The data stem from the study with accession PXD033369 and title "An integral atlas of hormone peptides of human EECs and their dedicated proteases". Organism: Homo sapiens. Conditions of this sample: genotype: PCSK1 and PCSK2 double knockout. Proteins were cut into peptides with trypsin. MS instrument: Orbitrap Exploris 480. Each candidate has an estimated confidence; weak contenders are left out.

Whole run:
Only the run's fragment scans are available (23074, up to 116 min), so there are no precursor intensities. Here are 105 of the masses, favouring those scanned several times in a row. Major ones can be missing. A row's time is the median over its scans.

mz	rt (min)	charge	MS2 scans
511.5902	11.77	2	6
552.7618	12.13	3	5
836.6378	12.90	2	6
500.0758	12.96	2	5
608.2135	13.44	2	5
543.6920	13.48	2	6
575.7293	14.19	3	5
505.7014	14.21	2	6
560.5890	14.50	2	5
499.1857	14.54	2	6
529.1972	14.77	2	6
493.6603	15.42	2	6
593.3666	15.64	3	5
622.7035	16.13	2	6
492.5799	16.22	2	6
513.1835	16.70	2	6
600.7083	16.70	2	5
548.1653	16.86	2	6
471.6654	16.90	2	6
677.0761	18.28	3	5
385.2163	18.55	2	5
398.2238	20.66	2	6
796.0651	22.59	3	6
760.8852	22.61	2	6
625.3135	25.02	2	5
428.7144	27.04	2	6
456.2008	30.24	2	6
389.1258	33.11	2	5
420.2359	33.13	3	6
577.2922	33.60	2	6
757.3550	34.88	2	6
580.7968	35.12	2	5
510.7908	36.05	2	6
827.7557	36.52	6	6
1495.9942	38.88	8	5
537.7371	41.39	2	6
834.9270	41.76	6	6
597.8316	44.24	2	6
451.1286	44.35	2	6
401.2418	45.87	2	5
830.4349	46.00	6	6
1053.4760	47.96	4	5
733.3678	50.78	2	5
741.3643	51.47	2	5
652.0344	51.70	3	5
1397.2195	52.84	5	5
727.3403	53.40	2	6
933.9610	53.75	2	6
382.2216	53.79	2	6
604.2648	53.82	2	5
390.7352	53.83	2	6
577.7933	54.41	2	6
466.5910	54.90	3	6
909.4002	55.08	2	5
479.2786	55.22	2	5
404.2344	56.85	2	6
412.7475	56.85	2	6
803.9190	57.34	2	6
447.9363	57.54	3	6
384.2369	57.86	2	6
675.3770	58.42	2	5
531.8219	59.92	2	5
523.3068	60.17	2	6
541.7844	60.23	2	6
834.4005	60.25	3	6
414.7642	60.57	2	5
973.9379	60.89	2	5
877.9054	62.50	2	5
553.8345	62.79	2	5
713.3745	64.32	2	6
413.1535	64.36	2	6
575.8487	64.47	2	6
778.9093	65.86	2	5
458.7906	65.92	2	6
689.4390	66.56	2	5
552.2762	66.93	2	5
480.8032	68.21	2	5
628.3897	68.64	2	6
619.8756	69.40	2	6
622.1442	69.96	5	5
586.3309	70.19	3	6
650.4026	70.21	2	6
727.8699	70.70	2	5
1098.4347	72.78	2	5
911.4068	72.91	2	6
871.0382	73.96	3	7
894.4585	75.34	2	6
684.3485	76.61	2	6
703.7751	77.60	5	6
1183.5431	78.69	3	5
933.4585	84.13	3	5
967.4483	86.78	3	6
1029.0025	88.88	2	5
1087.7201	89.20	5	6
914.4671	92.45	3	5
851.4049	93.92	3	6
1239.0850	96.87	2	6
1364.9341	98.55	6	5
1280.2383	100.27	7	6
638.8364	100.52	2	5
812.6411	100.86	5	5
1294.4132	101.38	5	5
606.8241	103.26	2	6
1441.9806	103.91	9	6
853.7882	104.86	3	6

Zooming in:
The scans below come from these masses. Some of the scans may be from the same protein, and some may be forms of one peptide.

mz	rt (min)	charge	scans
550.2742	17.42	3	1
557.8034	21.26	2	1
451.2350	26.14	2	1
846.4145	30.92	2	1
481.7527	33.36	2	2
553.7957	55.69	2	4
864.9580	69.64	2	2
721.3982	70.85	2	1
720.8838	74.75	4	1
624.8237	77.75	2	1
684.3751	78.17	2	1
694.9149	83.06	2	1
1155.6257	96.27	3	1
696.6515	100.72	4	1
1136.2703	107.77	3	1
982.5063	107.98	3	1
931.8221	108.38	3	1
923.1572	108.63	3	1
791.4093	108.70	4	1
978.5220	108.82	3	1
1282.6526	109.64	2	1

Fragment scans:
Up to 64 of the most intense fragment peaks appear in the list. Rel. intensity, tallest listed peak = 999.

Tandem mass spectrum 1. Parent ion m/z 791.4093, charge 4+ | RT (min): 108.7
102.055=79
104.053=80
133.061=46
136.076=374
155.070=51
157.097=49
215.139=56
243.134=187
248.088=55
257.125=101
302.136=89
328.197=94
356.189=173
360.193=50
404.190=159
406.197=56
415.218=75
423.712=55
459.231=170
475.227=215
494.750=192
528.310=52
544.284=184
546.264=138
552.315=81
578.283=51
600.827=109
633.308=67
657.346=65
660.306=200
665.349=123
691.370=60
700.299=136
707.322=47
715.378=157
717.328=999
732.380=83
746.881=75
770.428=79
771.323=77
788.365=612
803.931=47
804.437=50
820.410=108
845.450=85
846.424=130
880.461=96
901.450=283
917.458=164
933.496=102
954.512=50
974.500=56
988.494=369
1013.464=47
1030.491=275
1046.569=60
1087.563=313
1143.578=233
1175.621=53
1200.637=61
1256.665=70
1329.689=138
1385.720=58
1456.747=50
Labelled peaks: 102.055 imm. E, 104.053 imm. M, 133.061 y1, 136.076 imm. Y, 157.097 b2, 215.139 int(LT), 243.134 int(LE), 248.088 y2, 257.125 int(NAA), 302.136 int(TAE), 328.197 a5, 356.189 b5, 360.193 int(PVY), 404.190 y3, 406.197 int(LEY), 415.218 int(LTAE), 475.227 y4, 546.264 y5, 552.315 b7, 633.308 int(PVYMAA), 660.306 y6, 700.299 y7-NH3, 715.378 b8, 717.328 y7, 788.365 y8, 846.424 b9, 901.450 y9, 917.458 b10, 988.494 b11, 1013.464 y10-NH3, 1030.491 y10, 1087.563 b12, 1143.578 y11, 1200.637 b13, 1256.665 y12, 1329.689 b14, 1456.747 y14
Proposed sequence: VGAGAPVYMAAVLEYLTAEILELAGNAARDN
Estimated probability: 99%
Also possible: nothing close

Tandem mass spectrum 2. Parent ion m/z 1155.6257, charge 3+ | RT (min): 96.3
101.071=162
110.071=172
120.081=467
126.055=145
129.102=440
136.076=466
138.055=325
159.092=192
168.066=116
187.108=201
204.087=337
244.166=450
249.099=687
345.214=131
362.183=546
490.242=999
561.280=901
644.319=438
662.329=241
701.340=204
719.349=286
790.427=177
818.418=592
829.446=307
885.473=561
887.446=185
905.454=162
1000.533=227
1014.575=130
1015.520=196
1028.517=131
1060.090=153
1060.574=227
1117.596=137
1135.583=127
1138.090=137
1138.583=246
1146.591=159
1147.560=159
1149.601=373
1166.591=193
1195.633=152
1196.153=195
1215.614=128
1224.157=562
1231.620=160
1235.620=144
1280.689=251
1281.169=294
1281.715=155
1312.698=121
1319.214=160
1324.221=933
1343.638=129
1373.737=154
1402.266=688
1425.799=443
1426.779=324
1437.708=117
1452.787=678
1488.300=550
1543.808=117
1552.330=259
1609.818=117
Labelled peaks: 101.071 imm. Q, 110.071 imm. H, 129.102 y1-H2O, 136.076 imm. Y, 159.092 imm. W, 187.108 int(VS), 244.166 y2, 249.099 b2, 345.214 y3, 362.183 b3, 490.242 b4, 561.280 b5, 644.319 b6-H2O, 662.329 b6, 701.340 b7-H2O, 719.349 b7, 790.427 a8, 818.418 b8, 829.446 y8, 887.446 b9-H2O, 905.454 b9, 1000.533 b10-H2O, 1014.575 b20(2+), 1015.520 y9, 1060.090 y19(2+), 1117.596 y20(2+), 1149.601 precursor-H2O(3+), 1195.633 y22(2+), 1224.157 y23(2+), 1235.620 y11, 1280.689 y24(2+), 1324.221 y25(2+), 1373.737 y26(2+), 1402.266 y27(2+), 1437.708 y13, 1452.787 y28(2+), 1488.300 y29(2+), 1543.808 y30-NH3(2+), 1552.330 y30(2+)
Proposed sequence: [Gln->pyro-Glu]-QHLQATGVSLGGVDLTVRVLTTGYWPTQSATPK
Estimated probability: 99%
Also possible: nothing close

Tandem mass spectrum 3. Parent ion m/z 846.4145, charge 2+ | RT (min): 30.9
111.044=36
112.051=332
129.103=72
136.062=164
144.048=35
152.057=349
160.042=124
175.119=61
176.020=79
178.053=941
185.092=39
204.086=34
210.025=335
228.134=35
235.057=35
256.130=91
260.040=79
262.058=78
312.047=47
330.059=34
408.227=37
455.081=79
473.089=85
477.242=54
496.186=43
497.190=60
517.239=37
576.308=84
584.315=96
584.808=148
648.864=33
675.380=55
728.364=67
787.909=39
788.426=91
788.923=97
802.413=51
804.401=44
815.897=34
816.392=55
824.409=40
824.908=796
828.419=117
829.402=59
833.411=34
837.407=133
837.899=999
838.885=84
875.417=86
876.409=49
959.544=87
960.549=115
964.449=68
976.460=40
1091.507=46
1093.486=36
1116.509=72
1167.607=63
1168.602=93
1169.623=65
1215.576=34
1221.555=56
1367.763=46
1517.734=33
Labelled peaks: 175.119 y1, 228.134 b2, 477.242 y4, 576.308 y5, 728.364 b6, 816.392 y7-NH3, 833.411 y7, 837.407 precursor-H2O(2+), 837.899 precursor-NH3(2+), 964.449 y8, 1093.486 y9, 1116.509 b9, 1215.576 b10, 1221.555 y10
Proposed sequence: [Carbamyl]-ALSRQEMQEVQSSR
Estimated probability: 70%
Also possible: anything else 30%

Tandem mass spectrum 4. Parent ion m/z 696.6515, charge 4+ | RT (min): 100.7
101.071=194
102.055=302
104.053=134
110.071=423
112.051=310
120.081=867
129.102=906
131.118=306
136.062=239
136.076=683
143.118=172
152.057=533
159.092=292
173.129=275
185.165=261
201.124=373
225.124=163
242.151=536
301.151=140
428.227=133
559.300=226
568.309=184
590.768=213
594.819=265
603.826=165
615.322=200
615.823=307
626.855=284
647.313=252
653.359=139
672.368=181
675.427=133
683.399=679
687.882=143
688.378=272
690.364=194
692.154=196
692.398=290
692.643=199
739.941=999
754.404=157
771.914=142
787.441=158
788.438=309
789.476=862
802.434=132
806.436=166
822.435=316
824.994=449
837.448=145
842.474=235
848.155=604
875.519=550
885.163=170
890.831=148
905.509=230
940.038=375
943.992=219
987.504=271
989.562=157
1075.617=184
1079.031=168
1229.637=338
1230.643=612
Labelled peaks: 101.071 imm. Q, 102.055 imm. E, 110.071 imm. H, 129.102 y1-H2O, 136.076 imm. Y, 225.124 b2-NH3, 242.151 b2, 428.227 y4, 559.300 b10-H2O(2+), 568.309 b10(2+), 594.819 b11-H2O(2+), 603.826 b11(2+), 626.855 y11(2+), 653.359 b12(2+), 683.399 y12(2+), 692.154 precursor-H2O(4+), 692.398 precursor-NH3(4+), 739.941 y13(2+), 788.438 b7-H2O, 789.476 y14(2+), 806.436 b7, 824.994 y15(2+), 848.155 y23(3+), 875.519 y16(2+), 890.831 y24(3+), 905.509 b8, 940.038 y17(2+), 1075.617 y20(2+)
Proposed sequence: LQTYKTAVETAVLLLRIDDIVSGHK
Estimated probability: 99%
Also possible: nothing close

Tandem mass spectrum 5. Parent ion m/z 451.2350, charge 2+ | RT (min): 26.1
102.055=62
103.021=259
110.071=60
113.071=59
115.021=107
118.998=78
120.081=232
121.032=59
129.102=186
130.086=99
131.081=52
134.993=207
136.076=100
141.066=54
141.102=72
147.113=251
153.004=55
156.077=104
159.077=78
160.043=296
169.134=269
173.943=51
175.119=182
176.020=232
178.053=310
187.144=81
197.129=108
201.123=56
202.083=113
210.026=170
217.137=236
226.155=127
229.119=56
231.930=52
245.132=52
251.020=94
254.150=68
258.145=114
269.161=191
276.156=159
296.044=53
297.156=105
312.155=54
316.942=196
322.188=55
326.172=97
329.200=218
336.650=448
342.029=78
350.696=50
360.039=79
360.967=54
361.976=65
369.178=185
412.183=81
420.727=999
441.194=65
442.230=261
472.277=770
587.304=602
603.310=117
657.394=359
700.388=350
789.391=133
Labelled peaks: 102.055 imm. E, 129.102 y1-H2O, 130.086 y1-NH3, 147.113 y1, 202.083 b2, 258.145 y2-H2O, 276.156 y2, 297.156 b3-H2O, 312.155 int(DPV), 326.172 int(LDP), 350.696 y6(2+), 412.183 b4-H2O, 442.230 precursor-H2O(2+), 472.277 y4, 587.304 y5, 700.388 y6
Proposed sequence: [Carbamyl]-GTLDPVEK
Estimated probability: 75%
Also possible: anything else 25%

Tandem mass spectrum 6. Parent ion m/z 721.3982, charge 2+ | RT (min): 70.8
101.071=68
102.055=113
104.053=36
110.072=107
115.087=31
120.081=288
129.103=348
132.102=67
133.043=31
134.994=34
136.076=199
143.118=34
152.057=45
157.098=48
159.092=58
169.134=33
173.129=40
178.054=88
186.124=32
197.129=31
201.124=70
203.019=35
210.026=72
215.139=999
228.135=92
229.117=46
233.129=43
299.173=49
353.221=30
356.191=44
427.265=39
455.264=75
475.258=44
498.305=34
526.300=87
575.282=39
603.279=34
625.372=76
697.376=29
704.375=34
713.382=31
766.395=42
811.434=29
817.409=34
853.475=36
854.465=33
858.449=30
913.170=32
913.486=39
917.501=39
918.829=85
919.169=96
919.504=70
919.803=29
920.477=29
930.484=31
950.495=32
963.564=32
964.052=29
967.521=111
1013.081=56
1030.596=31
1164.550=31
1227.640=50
Labelled peaks: 129.103 a2, 136.076 imm. Y, 157.098 b2, 197.129 y2-H2O, 201.124 int(LD-CO), 215.139 y2, 228.135 b3, 229.117 int(LD), 299.173 b4, 356.191 b5, 427.265 a6, 455.264 b6, 475.258 y4, 498.305 a7, 526.300 b7, 625.372 b8, 817.409 y7, 853.475 b10, 950.495 b11-NH3, 967.521 b11, 1227.640 b13
Proposed sequence: GVAAGVAVLDNPYPV
Estimated probability: 99%
Also possible: nothing close

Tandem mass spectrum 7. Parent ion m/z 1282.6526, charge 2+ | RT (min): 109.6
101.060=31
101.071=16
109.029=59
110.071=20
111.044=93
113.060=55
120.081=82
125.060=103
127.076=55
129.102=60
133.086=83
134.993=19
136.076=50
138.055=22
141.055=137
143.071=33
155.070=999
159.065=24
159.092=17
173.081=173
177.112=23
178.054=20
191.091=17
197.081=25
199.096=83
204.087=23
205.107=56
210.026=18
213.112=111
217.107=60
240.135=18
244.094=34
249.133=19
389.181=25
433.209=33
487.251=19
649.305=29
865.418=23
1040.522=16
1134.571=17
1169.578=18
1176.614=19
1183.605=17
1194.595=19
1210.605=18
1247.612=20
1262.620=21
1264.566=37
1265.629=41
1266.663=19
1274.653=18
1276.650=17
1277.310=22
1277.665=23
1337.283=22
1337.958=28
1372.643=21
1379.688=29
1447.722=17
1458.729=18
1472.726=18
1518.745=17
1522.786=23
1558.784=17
Labelled peaks: none
Proposed sequence: unidentified

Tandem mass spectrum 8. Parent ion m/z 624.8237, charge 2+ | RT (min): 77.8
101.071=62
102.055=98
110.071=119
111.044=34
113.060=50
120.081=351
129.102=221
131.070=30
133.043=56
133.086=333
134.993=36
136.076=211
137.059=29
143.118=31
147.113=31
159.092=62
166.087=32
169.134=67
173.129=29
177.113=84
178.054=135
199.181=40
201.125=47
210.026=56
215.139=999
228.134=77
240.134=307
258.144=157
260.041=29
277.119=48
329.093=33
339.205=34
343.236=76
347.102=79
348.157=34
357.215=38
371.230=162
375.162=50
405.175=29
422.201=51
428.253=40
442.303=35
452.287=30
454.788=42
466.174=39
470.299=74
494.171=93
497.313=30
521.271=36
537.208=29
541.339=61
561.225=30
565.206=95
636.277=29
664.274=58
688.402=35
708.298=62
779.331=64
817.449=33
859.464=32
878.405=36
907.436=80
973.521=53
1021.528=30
Labelled peaks: 102.055 imm. E, 120.081 imm. F, 133.043 imm. C(cam), 173.129 int(SL-CO), 201.125 int(SL), 215.139 y2, 240.134 b3-H2O, 258.144 b3, 277.119 int(FE), 329.093 int(EGC[Carbamidomethyl]-H2O), 343.236 a4, 347.102 int(EGC[Carbamidomethyl]), 348.157 int(AFE), 371.230 b4, 405.175 int(AFEG), 442.303 a5, 452.287 b5-H2O, 470.299 b5, 494.171 int(FEGC[Carbamidomethyl]), 541.339 b6, 561.225 y5, 688.402 b7, 708.298 y6, 779.331 y7, 817.449 b8, 878.405 y8
Proposed sequence: GSLIVAFEGC[Carbamidomethyl]PV
Estimated probability: 99%
Also possible: nothing close

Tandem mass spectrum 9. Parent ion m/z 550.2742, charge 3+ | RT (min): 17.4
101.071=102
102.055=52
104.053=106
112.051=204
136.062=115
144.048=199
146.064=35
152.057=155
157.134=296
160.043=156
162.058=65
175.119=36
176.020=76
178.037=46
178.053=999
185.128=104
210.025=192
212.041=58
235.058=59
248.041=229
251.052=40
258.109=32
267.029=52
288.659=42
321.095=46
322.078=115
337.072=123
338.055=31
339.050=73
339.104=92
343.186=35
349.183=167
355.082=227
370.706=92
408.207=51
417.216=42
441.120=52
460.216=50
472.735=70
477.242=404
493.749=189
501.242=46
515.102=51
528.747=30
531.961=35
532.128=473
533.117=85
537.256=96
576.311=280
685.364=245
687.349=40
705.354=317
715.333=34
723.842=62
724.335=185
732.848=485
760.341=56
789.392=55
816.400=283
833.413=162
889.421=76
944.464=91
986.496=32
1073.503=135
Labelled peaks: 101.071 imm. Q, 102.055 imm. E, 104.053 imm. M, 157.134 a2, 175.119 y1, 185.128 b2, 258.109 int(QE), 288.659 y5(2+), 343.186 b6(2+), 349.183 y3, 408.207 y7-H2O(2+), 460.216 y4-NH3, 472.735 b8(2+), 477.242 y4, 501.242 int(SRQE), 528.747 b9-NH3(2+), 537.256 b9(2+), 576.311 y5, 685.364 b6, 687.349 y6-H2O, 705.354 y6, 723.842 y12-H2O(2+), 724.335 y12-NH3(2+), 732.848 y12(2+), 789.392 y13(2+), 816.400 b7, 833.413 y7, 944.464 b8, 1073.503 b9
Proposed sequence: ALSRQEMQEVQSSR
Estimated probability: 99%
Also possible: nothing close

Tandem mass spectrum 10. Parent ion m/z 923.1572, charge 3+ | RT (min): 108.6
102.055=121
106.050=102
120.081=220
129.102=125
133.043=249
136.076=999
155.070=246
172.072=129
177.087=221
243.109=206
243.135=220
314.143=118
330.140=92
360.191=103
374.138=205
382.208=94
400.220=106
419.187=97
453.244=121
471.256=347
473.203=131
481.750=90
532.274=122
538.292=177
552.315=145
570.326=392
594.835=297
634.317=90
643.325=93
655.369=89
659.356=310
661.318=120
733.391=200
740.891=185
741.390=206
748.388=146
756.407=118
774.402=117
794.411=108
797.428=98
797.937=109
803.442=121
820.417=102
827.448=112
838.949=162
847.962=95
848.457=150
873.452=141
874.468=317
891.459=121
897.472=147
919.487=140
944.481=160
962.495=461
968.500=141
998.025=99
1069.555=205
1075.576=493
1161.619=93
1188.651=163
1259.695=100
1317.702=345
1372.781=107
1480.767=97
Labelled peaks: 102.055 imm. E, 106.050 y1, 129.102 a2, 136.076 imm. Y, 172.072 int(GN), 177.087 y2, 243.109 int(AGN), 243.135 int(LE), 314.143 int(AGNA), 330.140 y4-H2O, 382.208 b5-H2O, 400.220 b5, 419.187 y5, 453.244 b6-H2O, 471.256 b6, 532.274 y6, 552.315 b7-H2O, 570.326 b7, 661.318 y7, 733.391 b8, 774.402 y8, 820.417 b9, 891.459 b10, 944.481 b11-H2O, 962.495 b11, 1075.576 b12, 1188.651 b13, 1317.702 b14, 1480.767 b15
Proposed sequence: VGATAAVYSAAILEYLTAEVLELAGNAS
Estimated probability: 99%
Also possible: nothing close

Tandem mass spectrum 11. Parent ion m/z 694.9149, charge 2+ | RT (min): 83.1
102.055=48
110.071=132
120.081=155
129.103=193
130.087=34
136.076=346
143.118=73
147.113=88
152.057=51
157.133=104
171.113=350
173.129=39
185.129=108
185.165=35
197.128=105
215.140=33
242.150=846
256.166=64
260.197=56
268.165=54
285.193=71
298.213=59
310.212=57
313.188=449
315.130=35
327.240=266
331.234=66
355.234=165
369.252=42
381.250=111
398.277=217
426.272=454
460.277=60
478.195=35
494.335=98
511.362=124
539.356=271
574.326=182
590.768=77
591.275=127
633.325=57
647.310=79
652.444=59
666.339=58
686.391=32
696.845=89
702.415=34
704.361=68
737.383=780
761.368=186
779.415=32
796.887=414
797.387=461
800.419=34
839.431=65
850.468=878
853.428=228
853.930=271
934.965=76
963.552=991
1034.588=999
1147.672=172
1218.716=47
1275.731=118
Labelled peaks: 102.055 imm. E, 129.103 y1-H2O, 130.087 y1-NH3, 136.076 imm. Y, 143.118 a2, 147.113 y1, 157.133 int(AL-CO), 171.113 b2, 185.129 int(AL), 242.150 b3, 256.166 int(ALA), 260.197 y2, 298.213 int(LAL), 313.188 int(GALA), 315.130 int(NEA), 327.240 a4, 331.234 y3, 355.234 b4, 369.252 int(ALAL), 398.277 a5, 426.272 b5, 460.277 y4, 478.195 int(YNEA), 511.362 a6, 539.356 b6, 652.444 b7, 737.383 y6, 850.468 y7, 963.552 y8, 1034.588 y9, 1147.672 y10, 1218.716 y11, 1275.731 y12
Proposed sequence: LGALALIYNEALK
Estimated probability: 99%
Also possible: nothing close

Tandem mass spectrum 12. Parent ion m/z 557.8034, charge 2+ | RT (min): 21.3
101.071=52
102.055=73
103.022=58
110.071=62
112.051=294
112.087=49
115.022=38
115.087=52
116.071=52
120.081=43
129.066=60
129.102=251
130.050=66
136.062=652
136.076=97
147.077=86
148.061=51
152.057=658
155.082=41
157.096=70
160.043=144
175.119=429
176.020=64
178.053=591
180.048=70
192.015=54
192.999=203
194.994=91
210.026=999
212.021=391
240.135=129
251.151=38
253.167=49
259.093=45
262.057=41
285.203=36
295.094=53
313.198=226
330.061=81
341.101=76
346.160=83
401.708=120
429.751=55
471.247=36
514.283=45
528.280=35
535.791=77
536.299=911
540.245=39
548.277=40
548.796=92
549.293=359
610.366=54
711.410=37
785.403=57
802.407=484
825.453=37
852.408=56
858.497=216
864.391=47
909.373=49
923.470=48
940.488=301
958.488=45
Labelled peaks: 112.087 imm. R-NH3, 129.102 a1, 157.096 b1, 175.119 y1, 285.203 a2, 313.198 b2, 401.708 y7(2+), 471.247 y8-NH3(2+), 548.796 precursor-H2O(2+), 549.293 precursor-NH3(2+), 610.366 b5, 711.410 b6, 802.407 y7, 825.453 b7, 923.470 b8-NH3, 940.488 b8, 958.488 y8
Proposed sequence: [Carbamyl]-LRPTVTNDR
Estimated probability: 60%
Also possible: anything else 40%

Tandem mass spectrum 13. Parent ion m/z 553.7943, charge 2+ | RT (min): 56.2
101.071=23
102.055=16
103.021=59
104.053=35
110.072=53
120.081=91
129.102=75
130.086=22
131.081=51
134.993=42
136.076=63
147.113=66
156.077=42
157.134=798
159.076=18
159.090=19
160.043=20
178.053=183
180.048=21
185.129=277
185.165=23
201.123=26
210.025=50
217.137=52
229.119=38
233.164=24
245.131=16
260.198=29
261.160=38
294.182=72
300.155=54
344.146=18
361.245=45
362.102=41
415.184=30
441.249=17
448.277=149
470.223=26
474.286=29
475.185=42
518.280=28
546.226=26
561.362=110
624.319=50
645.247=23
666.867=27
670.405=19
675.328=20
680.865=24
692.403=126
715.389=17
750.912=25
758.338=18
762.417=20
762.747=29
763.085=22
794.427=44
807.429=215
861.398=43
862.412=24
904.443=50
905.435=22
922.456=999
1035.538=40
Labelled peaks: 104.053 imm. M, 129.102 y1-H2O, 130.086 y1-NH3, 147.113 y1, 157.134 a2, 185.129 b2, 201.123 int(IS), 217.137 int(MI-CO), 229.119 int(LD), 245.131 int(MI), 260.198 y2, 300.155 b3, 344.146 int(LDD), 361.245 y3, 362.102 int(DDM), 415.184 b4, 448.277 y4, 475.185 int(LDDM), 546.226 b5, 561.362 y5, 692.403 y6, 807.429 y7, 904.443 y8-H2O, 905.435 y8-NH3, 922.456 y8, 1035.538 y9
Proposed sequence: ALDDMISTLK
Estimated probability: 99%
Also possible: nothing close

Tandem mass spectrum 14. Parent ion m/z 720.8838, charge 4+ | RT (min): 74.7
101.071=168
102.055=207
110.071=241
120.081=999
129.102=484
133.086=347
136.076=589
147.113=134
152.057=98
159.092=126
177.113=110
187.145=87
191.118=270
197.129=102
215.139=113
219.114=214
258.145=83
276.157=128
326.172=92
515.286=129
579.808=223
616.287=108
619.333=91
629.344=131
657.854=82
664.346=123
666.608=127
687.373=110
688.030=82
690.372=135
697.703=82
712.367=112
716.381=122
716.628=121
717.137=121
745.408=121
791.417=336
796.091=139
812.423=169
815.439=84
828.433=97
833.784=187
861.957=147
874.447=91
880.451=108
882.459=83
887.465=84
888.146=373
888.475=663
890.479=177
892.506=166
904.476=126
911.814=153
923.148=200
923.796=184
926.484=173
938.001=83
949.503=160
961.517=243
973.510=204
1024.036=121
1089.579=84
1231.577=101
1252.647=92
Labelled peaks: 101.071 imm. Q, 102.055 imm. E, 110.071 imm. H, 120.081 imm. F, 129.102 y1-H2O, 136.076 imm. Y, 147.113 y1, 159.092 imm. W, 187.145 int(TL-CO), 191.118 a2, 197.129 int(TL-H2O), 215.139 int(TL), 219.114 b2, 258.145 y2-H2O, 276.157 y2, 515.286 b9(2+), 579.808 b10(2+), 619.333 y5, 629.344 b11(2+), 657.854 b12(2+), 664.346 b17(3+), 690.372 y6, 716.381 precursor-H2O(4+), 716.628 precursor-NH3(4+), 791.417 y7, 796.091 y21(3+), 812.423 y14(2+), 833.784 y22(3+), 861.957 y15(2+), 887.465 b15-H2O(2+), 888.146 y23(3+), 888.475 y23(3+)+i, 890.479 y8, 892.506 b8, 911.814 y24(3+), 926.484 y16(2+), 961.517 y9, 1089.579 y10, 1252.647 y11
Proposed sequence: FAYLGRLAHEVGWKYQAVTATLEEK
Estimated probability: 99%
Also possible: nothing close

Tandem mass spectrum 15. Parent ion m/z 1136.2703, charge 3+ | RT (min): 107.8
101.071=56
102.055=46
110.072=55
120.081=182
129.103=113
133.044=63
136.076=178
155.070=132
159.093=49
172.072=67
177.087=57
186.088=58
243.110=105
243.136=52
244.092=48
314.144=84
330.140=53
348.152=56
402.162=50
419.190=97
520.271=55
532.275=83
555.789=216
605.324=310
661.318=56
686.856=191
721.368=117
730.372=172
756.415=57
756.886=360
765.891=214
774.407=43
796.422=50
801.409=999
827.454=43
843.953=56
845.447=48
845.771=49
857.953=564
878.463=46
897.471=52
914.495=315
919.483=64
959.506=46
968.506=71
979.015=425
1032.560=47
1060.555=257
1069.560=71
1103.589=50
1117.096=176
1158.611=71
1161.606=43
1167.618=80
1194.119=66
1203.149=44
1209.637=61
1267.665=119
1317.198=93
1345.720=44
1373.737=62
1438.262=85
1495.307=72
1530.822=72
Compared with scan 10, the neutral mass is about 639.34 Da heavier. Shared peaks include scan 10's y2, y5, y6, y7 and y8.
Labelled peaks: 102.055 imm. E, 110.072 imm. H, 136.076 imm. Y, 172.072 int(GN), 177.087 y2, 186.088 int(NA), 243.110 int(AGN), 243.136 int(LE), 330.140 y4-H2O, 348.152 y4, 402.162 y5-NH3, 419.190 y5, 520.271 b11(2+), 532.275 y6, 555.789 b12(2+), 605.324 b13(2+), 661.318 y7, 686.856 b14(2+), 721.368 b7-H2O, 730.372 b15(2+), 756.886 b16-H2O(2+), 765.891 b16(2+), 774.407 y8, 796.422 b8, 801.409 b17(2+), 857.953 b18(2+), 914.495 b19(2+), 968.506 b10, 979.015 b20(2+), 1060.555 b21(2+), 1117.096 b22(2+), 1158.611 b23-H2O(2+), 1167.618 b23(2+), 1194.119 b24-H2O(2+), 1203.149 b24(2+), 1209.637 b13, 1267.665 b25(2+), 1317.198 b26(2+), 1373.737 b27(2+), 1438.262 b28(2+)
Proposed sequence: TTSHGRVGATAAVYSAAILEYLTAEVLELAGNAS
Estimated probability: 99%
Also possible: nothing close

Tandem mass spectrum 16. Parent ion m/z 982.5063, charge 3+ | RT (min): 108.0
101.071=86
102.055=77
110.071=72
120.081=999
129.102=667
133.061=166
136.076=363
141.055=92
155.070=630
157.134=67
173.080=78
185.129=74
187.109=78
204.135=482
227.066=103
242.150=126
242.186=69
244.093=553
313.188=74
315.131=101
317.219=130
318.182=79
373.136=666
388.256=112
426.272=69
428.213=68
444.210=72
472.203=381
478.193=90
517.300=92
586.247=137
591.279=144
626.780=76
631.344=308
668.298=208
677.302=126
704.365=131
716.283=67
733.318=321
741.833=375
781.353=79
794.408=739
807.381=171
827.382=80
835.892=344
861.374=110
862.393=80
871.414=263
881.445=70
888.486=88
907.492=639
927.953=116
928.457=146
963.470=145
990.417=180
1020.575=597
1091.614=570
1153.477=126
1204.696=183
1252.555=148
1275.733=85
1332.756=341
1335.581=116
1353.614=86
Labelled peaks: 101.071 imm. Q, 102.055 imm. E, 120.081 imm. F, 136.076 imm. Y, 157.134 int(AL-CO), 185.129 int(AL), 187.109 y2-NH3, 204.135 y2, 227.066 b2-NH3, 242.150 int(LGA), 242.186 int(LK), 244.093 b2, 313.188 int(GALA), 315.131 int(NEA), 317.219 y3, 318.182 int(FLG), 373.136 b3, 388.256 y4, 428.213 int(NEAL), 444.210 a4, 472.203 b4, 478.193 int(YNEA), 517.300 y5, 586.247 b5, 631.344 y6, 716.283 b6-NH3, 733.318 b6, 794.408 y7, 861.374 b7, 907.492 y8, 990.417 b8, 1020.575 y9, 1091.614 y10, 1153.477 b9, 1204.696 y11, 1252.555 b10, 1275.733 y12, 1332.756 y13, 1335.581 b11-H2O, 1353.614 b11
Proposed sequence: DQEVNFQEYVTFLGALALIYNEALKG
Estimated probability: 99%
Also possible: nothing close

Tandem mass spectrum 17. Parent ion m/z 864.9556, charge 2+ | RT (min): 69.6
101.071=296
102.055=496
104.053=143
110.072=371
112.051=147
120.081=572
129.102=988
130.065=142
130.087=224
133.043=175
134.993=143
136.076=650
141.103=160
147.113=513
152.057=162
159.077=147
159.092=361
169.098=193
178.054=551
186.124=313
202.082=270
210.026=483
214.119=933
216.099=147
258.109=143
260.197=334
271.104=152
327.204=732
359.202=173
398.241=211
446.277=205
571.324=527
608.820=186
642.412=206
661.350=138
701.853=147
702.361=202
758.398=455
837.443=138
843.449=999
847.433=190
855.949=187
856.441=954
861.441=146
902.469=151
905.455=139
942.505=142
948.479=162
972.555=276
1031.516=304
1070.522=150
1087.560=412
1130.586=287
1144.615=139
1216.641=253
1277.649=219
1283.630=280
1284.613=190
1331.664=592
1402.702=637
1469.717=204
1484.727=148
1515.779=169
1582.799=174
Labelled peaks: 102.055 imm. E, 129.102 y1-H2O, 130.087 y1-NH3, 147.113 y1, 159.092 imm. W, 186.124 a2, 214.119 b2, 260.197 y2, 327.204 b3, 398.241 b4, 446.277 y3, 608.820 y10(2+), 701.853 y12(2+), 758.398 y13(2+), 855.949 precursor-H2O(2+), 856.441 precursor-NH3(2+), 972.555 y8, 1216.641 y10, 1283.630 b12, 1331.664 y11, 1402.702 y12, 1469.717 b13, 1515.779 y13, 1582.799 b14
Proposed sequence: [Carbamyl]-GILADEDSSRPVWLK
Estimated probability: 85%
Also possible: anything else 15%

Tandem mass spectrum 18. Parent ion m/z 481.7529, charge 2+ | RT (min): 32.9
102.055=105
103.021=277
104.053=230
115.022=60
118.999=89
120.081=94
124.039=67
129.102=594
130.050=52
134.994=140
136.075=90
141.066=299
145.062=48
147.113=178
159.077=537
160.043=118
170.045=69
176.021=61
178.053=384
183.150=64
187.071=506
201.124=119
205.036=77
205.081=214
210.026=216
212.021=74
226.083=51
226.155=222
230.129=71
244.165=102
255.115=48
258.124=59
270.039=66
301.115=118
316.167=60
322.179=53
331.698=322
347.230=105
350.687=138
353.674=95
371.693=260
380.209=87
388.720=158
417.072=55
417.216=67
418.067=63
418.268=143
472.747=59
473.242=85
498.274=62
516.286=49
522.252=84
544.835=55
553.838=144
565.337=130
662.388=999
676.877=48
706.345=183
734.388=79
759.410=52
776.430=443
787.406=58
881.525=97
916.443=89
Labelled peaks: 102.055 imm. E, 120.081 imm. F, 129.102 y1-H2O, 147.113 y1, 159.077 a2, 187.071 b2, 201.124 y4-NH3(2+), 301.115 b3, 316.167 int(PFA), 331.698 y6(2+), 347.230 y3, 380.209 y7-NH3(2+), 388.720 y7(2+), 417.216 int(PFAT), 418.268 y4, 472.747 precursor-H2O(2+), 473.242 precursor-NH3(2+), 516.286 int(PFATV), 565.337 y5, 662.388 y6, 759.410 y7-NH3, 776.430 y7
Proposed sequence: GENPFATVK
Estimated probability: 99%
Also possible: nothing close

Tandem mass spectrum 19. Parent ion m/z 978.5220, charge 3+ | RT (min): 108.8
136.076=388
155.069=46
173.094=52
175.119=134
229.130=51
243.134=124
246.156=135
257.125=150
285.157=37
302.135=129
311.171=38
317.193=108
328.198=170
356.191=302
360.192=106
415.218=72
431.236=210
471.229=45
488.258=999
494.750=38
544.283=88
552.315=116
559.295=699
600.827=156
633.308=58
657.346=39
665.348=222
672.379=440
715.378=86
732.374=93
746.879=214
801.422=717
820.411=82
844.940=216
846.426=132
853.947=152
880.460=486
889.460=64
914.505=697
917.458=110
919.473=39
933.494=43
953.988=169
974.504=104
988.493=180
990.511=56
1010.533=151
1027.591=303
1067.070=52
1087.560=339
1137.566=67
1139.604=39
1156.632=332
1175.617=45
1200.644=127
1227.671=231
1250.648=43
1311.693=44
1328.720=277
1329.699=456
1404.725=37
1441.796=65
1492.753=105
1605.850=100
Compared with scan 1, the neutral mass is about 229.06 Da lighter. The peaks in common include that scan's b7, b8, b9, b10, b11, b12, b13 and b14. Moved by the same mass: that scan's y4 to 246.156 (y2 here), y5 to 317.193 (y3 here), y6 to 431.236 (y4 here), y7 to 488.258 (y5 here), y8 to 559.295 (y6 here).
Labelled peaks: 136.076 imm. Y, 173.094 int(TA), 175.119 y1, 229.130 y2-NH3, 243.134 int(LE), 246.156 y2, 257.125 int(NAA), 285.157 b4, 302.135 int(TAE), 317.193 y3, 328.198 a5, 356.191 b5, 360.192 int(PVY), 415.218 int(LTAE), 431.236 y4, 471.229 y5-NH3, 488.258 y5, 552.315 b7, 559.295 y6, 633.308 int(PVYMAA), 672.379 y7, 715.378 b8, 801.422 y8, 846.426 b9, 889.460 a10, 914.505 y9, 917.458 b10, 988.493 b11, 1027.591 y10, 1087.560 b12, 1139.604 y11-NH3, 1156.632 y11, 1200.644 b13, 1227.671 y12, 1328.720 y13, 1329.699 b14, 1441.796 y14, 1492.753 b15, 1605.850 b16
Proposed sequence: VGAGAPVYMAAVLEYLTAEILELAGNAAR
Estimated probability: 99%
Also possible: nothing close

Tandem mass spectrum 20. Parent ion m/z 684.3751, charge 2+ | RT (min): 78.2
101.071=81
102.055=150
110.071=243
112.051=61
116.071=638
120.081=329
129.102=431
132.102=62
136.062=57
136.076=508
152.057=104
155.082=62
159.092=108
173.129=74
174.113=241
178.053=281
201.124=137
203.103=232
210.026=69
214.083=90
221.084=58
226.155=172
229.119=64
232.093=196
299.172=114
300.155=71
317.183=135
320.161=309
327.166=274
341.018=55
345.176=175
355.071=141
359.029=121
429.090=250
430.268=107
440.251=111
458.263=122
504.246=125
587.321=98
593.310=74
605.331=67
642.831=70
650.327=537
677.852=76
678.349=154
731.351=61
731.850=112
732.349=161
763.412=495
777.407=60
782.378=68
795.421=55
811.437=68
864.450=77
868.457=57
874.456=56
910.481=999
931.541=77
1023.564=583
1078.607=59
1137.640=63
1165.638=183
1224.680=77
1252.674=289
Labelled peaks: 116.071 y1, 120.081 imm. F, 173.129 int(SI-CO), 201.124 int(SI), 203.103 y2, 214.083 b3-H2O, 232.093 b3, 317.183 a4, 327.166 b4-H2O, 345.176 b4, 430.268 a5, 440.251 b5-H2O, 458.263 b5, 587.321 b6-H2O, 593.310 y5, 605.331 b6, 650.327 y6, 763.412 y7, 910.481 y8, 931.541 b9, 1023.564 y9, 1078.607 b10, 1137.640 a11, 1165.638 b11, 1224.680 a12, 1252.674 b12
Proposed sequence: SGSILFLGRFSSP
Estimated probability: 99%
Also possible: nothing close

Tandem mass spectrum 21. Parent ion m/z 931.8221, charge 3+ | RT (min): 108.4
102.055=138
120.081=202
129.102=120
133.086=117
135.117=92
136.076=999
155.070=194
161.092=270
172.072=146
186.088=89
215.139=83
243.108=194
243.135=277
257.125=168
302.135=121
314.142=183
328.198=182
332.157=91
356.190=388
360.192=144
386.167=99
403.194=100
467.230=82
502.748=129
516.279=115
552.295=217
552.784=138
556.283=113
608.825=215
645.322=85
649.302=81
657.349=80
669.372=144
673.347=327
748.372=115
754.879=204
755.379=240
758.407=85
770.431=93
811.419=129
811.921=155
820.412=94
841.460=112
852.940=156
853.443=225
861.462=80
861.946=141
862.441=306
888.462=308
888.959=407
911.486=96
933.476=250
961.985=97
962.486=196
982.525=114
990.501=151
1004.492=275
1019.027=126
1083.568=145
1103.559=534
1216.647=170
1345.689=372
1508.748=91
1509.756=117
Labelled peaks: 102.055 imm. E, 129.102 a2, 136.076 imm. Y, 161.092 y2, 186.088 int(GAG), 243.108 int(AGN), 257.125 y3-H2O, 302.135 int(TAE), 328.198 a5, 332.157 y4, 356.190 b5, 360.192 int(PVY), 386.167 y5-NH3, 403.194 y5, 516.279 y6, 645.322 y7, 649.302 int(PVYM[Oxidation]AA), 758.407 y8, 982.525 y10-H2O, 1004.492 b11, 1103.559 b12, 1216.647 b13, 1345.689 b14, 1508.748 b15, 1509.756 b15+i
Proposed sequence: VGAGAPVYM[Oxidation]AAVLEYLTAEILELAGNAA
Estimated probability: 85%
Also possible: anything else 15%

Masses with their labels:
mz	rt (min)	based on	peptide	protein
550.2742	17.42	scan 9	ALSRQEMQEVQSSR	HNRNPA2B1
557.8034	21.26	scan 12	[Carbamyl]-LRPTVTNDR (uncertain)	BAIAP2L1, if the peptide is right
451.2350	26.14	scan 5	[Carbamyl]-GTLDPVEK (uncertain)	HSPA8, if the peptide is right
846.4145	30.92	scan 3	[Carbamyl]-ALSRQEMQEVQSSR (uncertain)	HNRNPA2B1, if the peptide is right
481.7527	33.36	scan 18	GENPFATVK	BAIAP2L1
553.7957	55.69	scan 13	ALDDMISTLK	CCT3
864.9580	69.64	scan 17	[Carbamyl]-GILADEDSSRPVWLK	FASN
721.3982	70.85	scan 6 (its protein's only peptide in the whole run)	GVAAGVAVLDNPYPV	GSS (rests on one peptide)
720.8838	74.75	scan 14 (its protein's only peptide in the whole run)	FAYLGRLAHEVGWKYQAVTATLEEK	RPL13A (rests on one peptide)
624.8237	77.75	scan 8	GSLIVAFEGC[Carbamidomethyl]PV	DSTN
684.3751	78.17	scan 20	SGSILFLGRFSSP	SERPINB1
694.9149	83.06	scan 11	LGALALIYNEALK	S100A6
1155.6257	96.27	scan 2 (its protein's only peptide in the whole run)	[Gln->pyro-Glu]-QHLQATGVSLGGVDLTVRVLTTGYWPTQSATPK	CUL3 (rests on one peptide)
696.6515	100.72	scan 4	LQTYKTAVETAVLLLRIDDIVSGHK	CCT3
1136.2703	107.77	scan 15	TTSHGRVGATAAVYSAAILEYLTAEVLELAGNAS	H2AZ1 (or a close relative)
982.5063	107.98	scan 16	DQEVNFQEYVTFLGALALIYNEALKG	S100A6
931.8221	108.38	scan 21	VGAGAPVYM[Oxidation]AAVLEYLTAEILELAGNAA	H2AC18 (or a close relative)
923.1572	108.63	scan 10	VGATAAVYSAAILEYLTAEVLELAGNAS	H2AZ1 (or a close relative)
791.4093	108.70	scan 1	VGAGAPVYMAAVLEYLTAEILELAGNAARDN	H2AC18 (or a close relative)
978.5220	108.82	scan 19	VGAGAPVYMAAVLEYLTAEILELAGNAAR	H2AC18 (or a close relative)
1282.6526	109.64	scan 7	no label	-

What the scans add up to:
- Scans 1, 19 and 21: 3 peptides of Histone H2A type 2-A (H2AC18, Q6FI13). These scans cover residues 44-74 of its 130 residues. Each could also come from a close relative.
- Scans 4 and 13: 2 peptides of T-complex protein 1 subunit gamma (CCT3, P49368). These scans cover residues 129-138 and 503-527 of its 545 residues.
- Scans 10 and 15: 2 peptides of Histone H2A.Z (H2AZ1, P0C0S5). These scans cover residues 41-74 of its 128 residues. Each could also come from a close relative.
- Scans 11 and 16: 2 peptides of Protein S100-A6 (S100A6, P06703). These scans cover residues 65-90 of its 90 residues.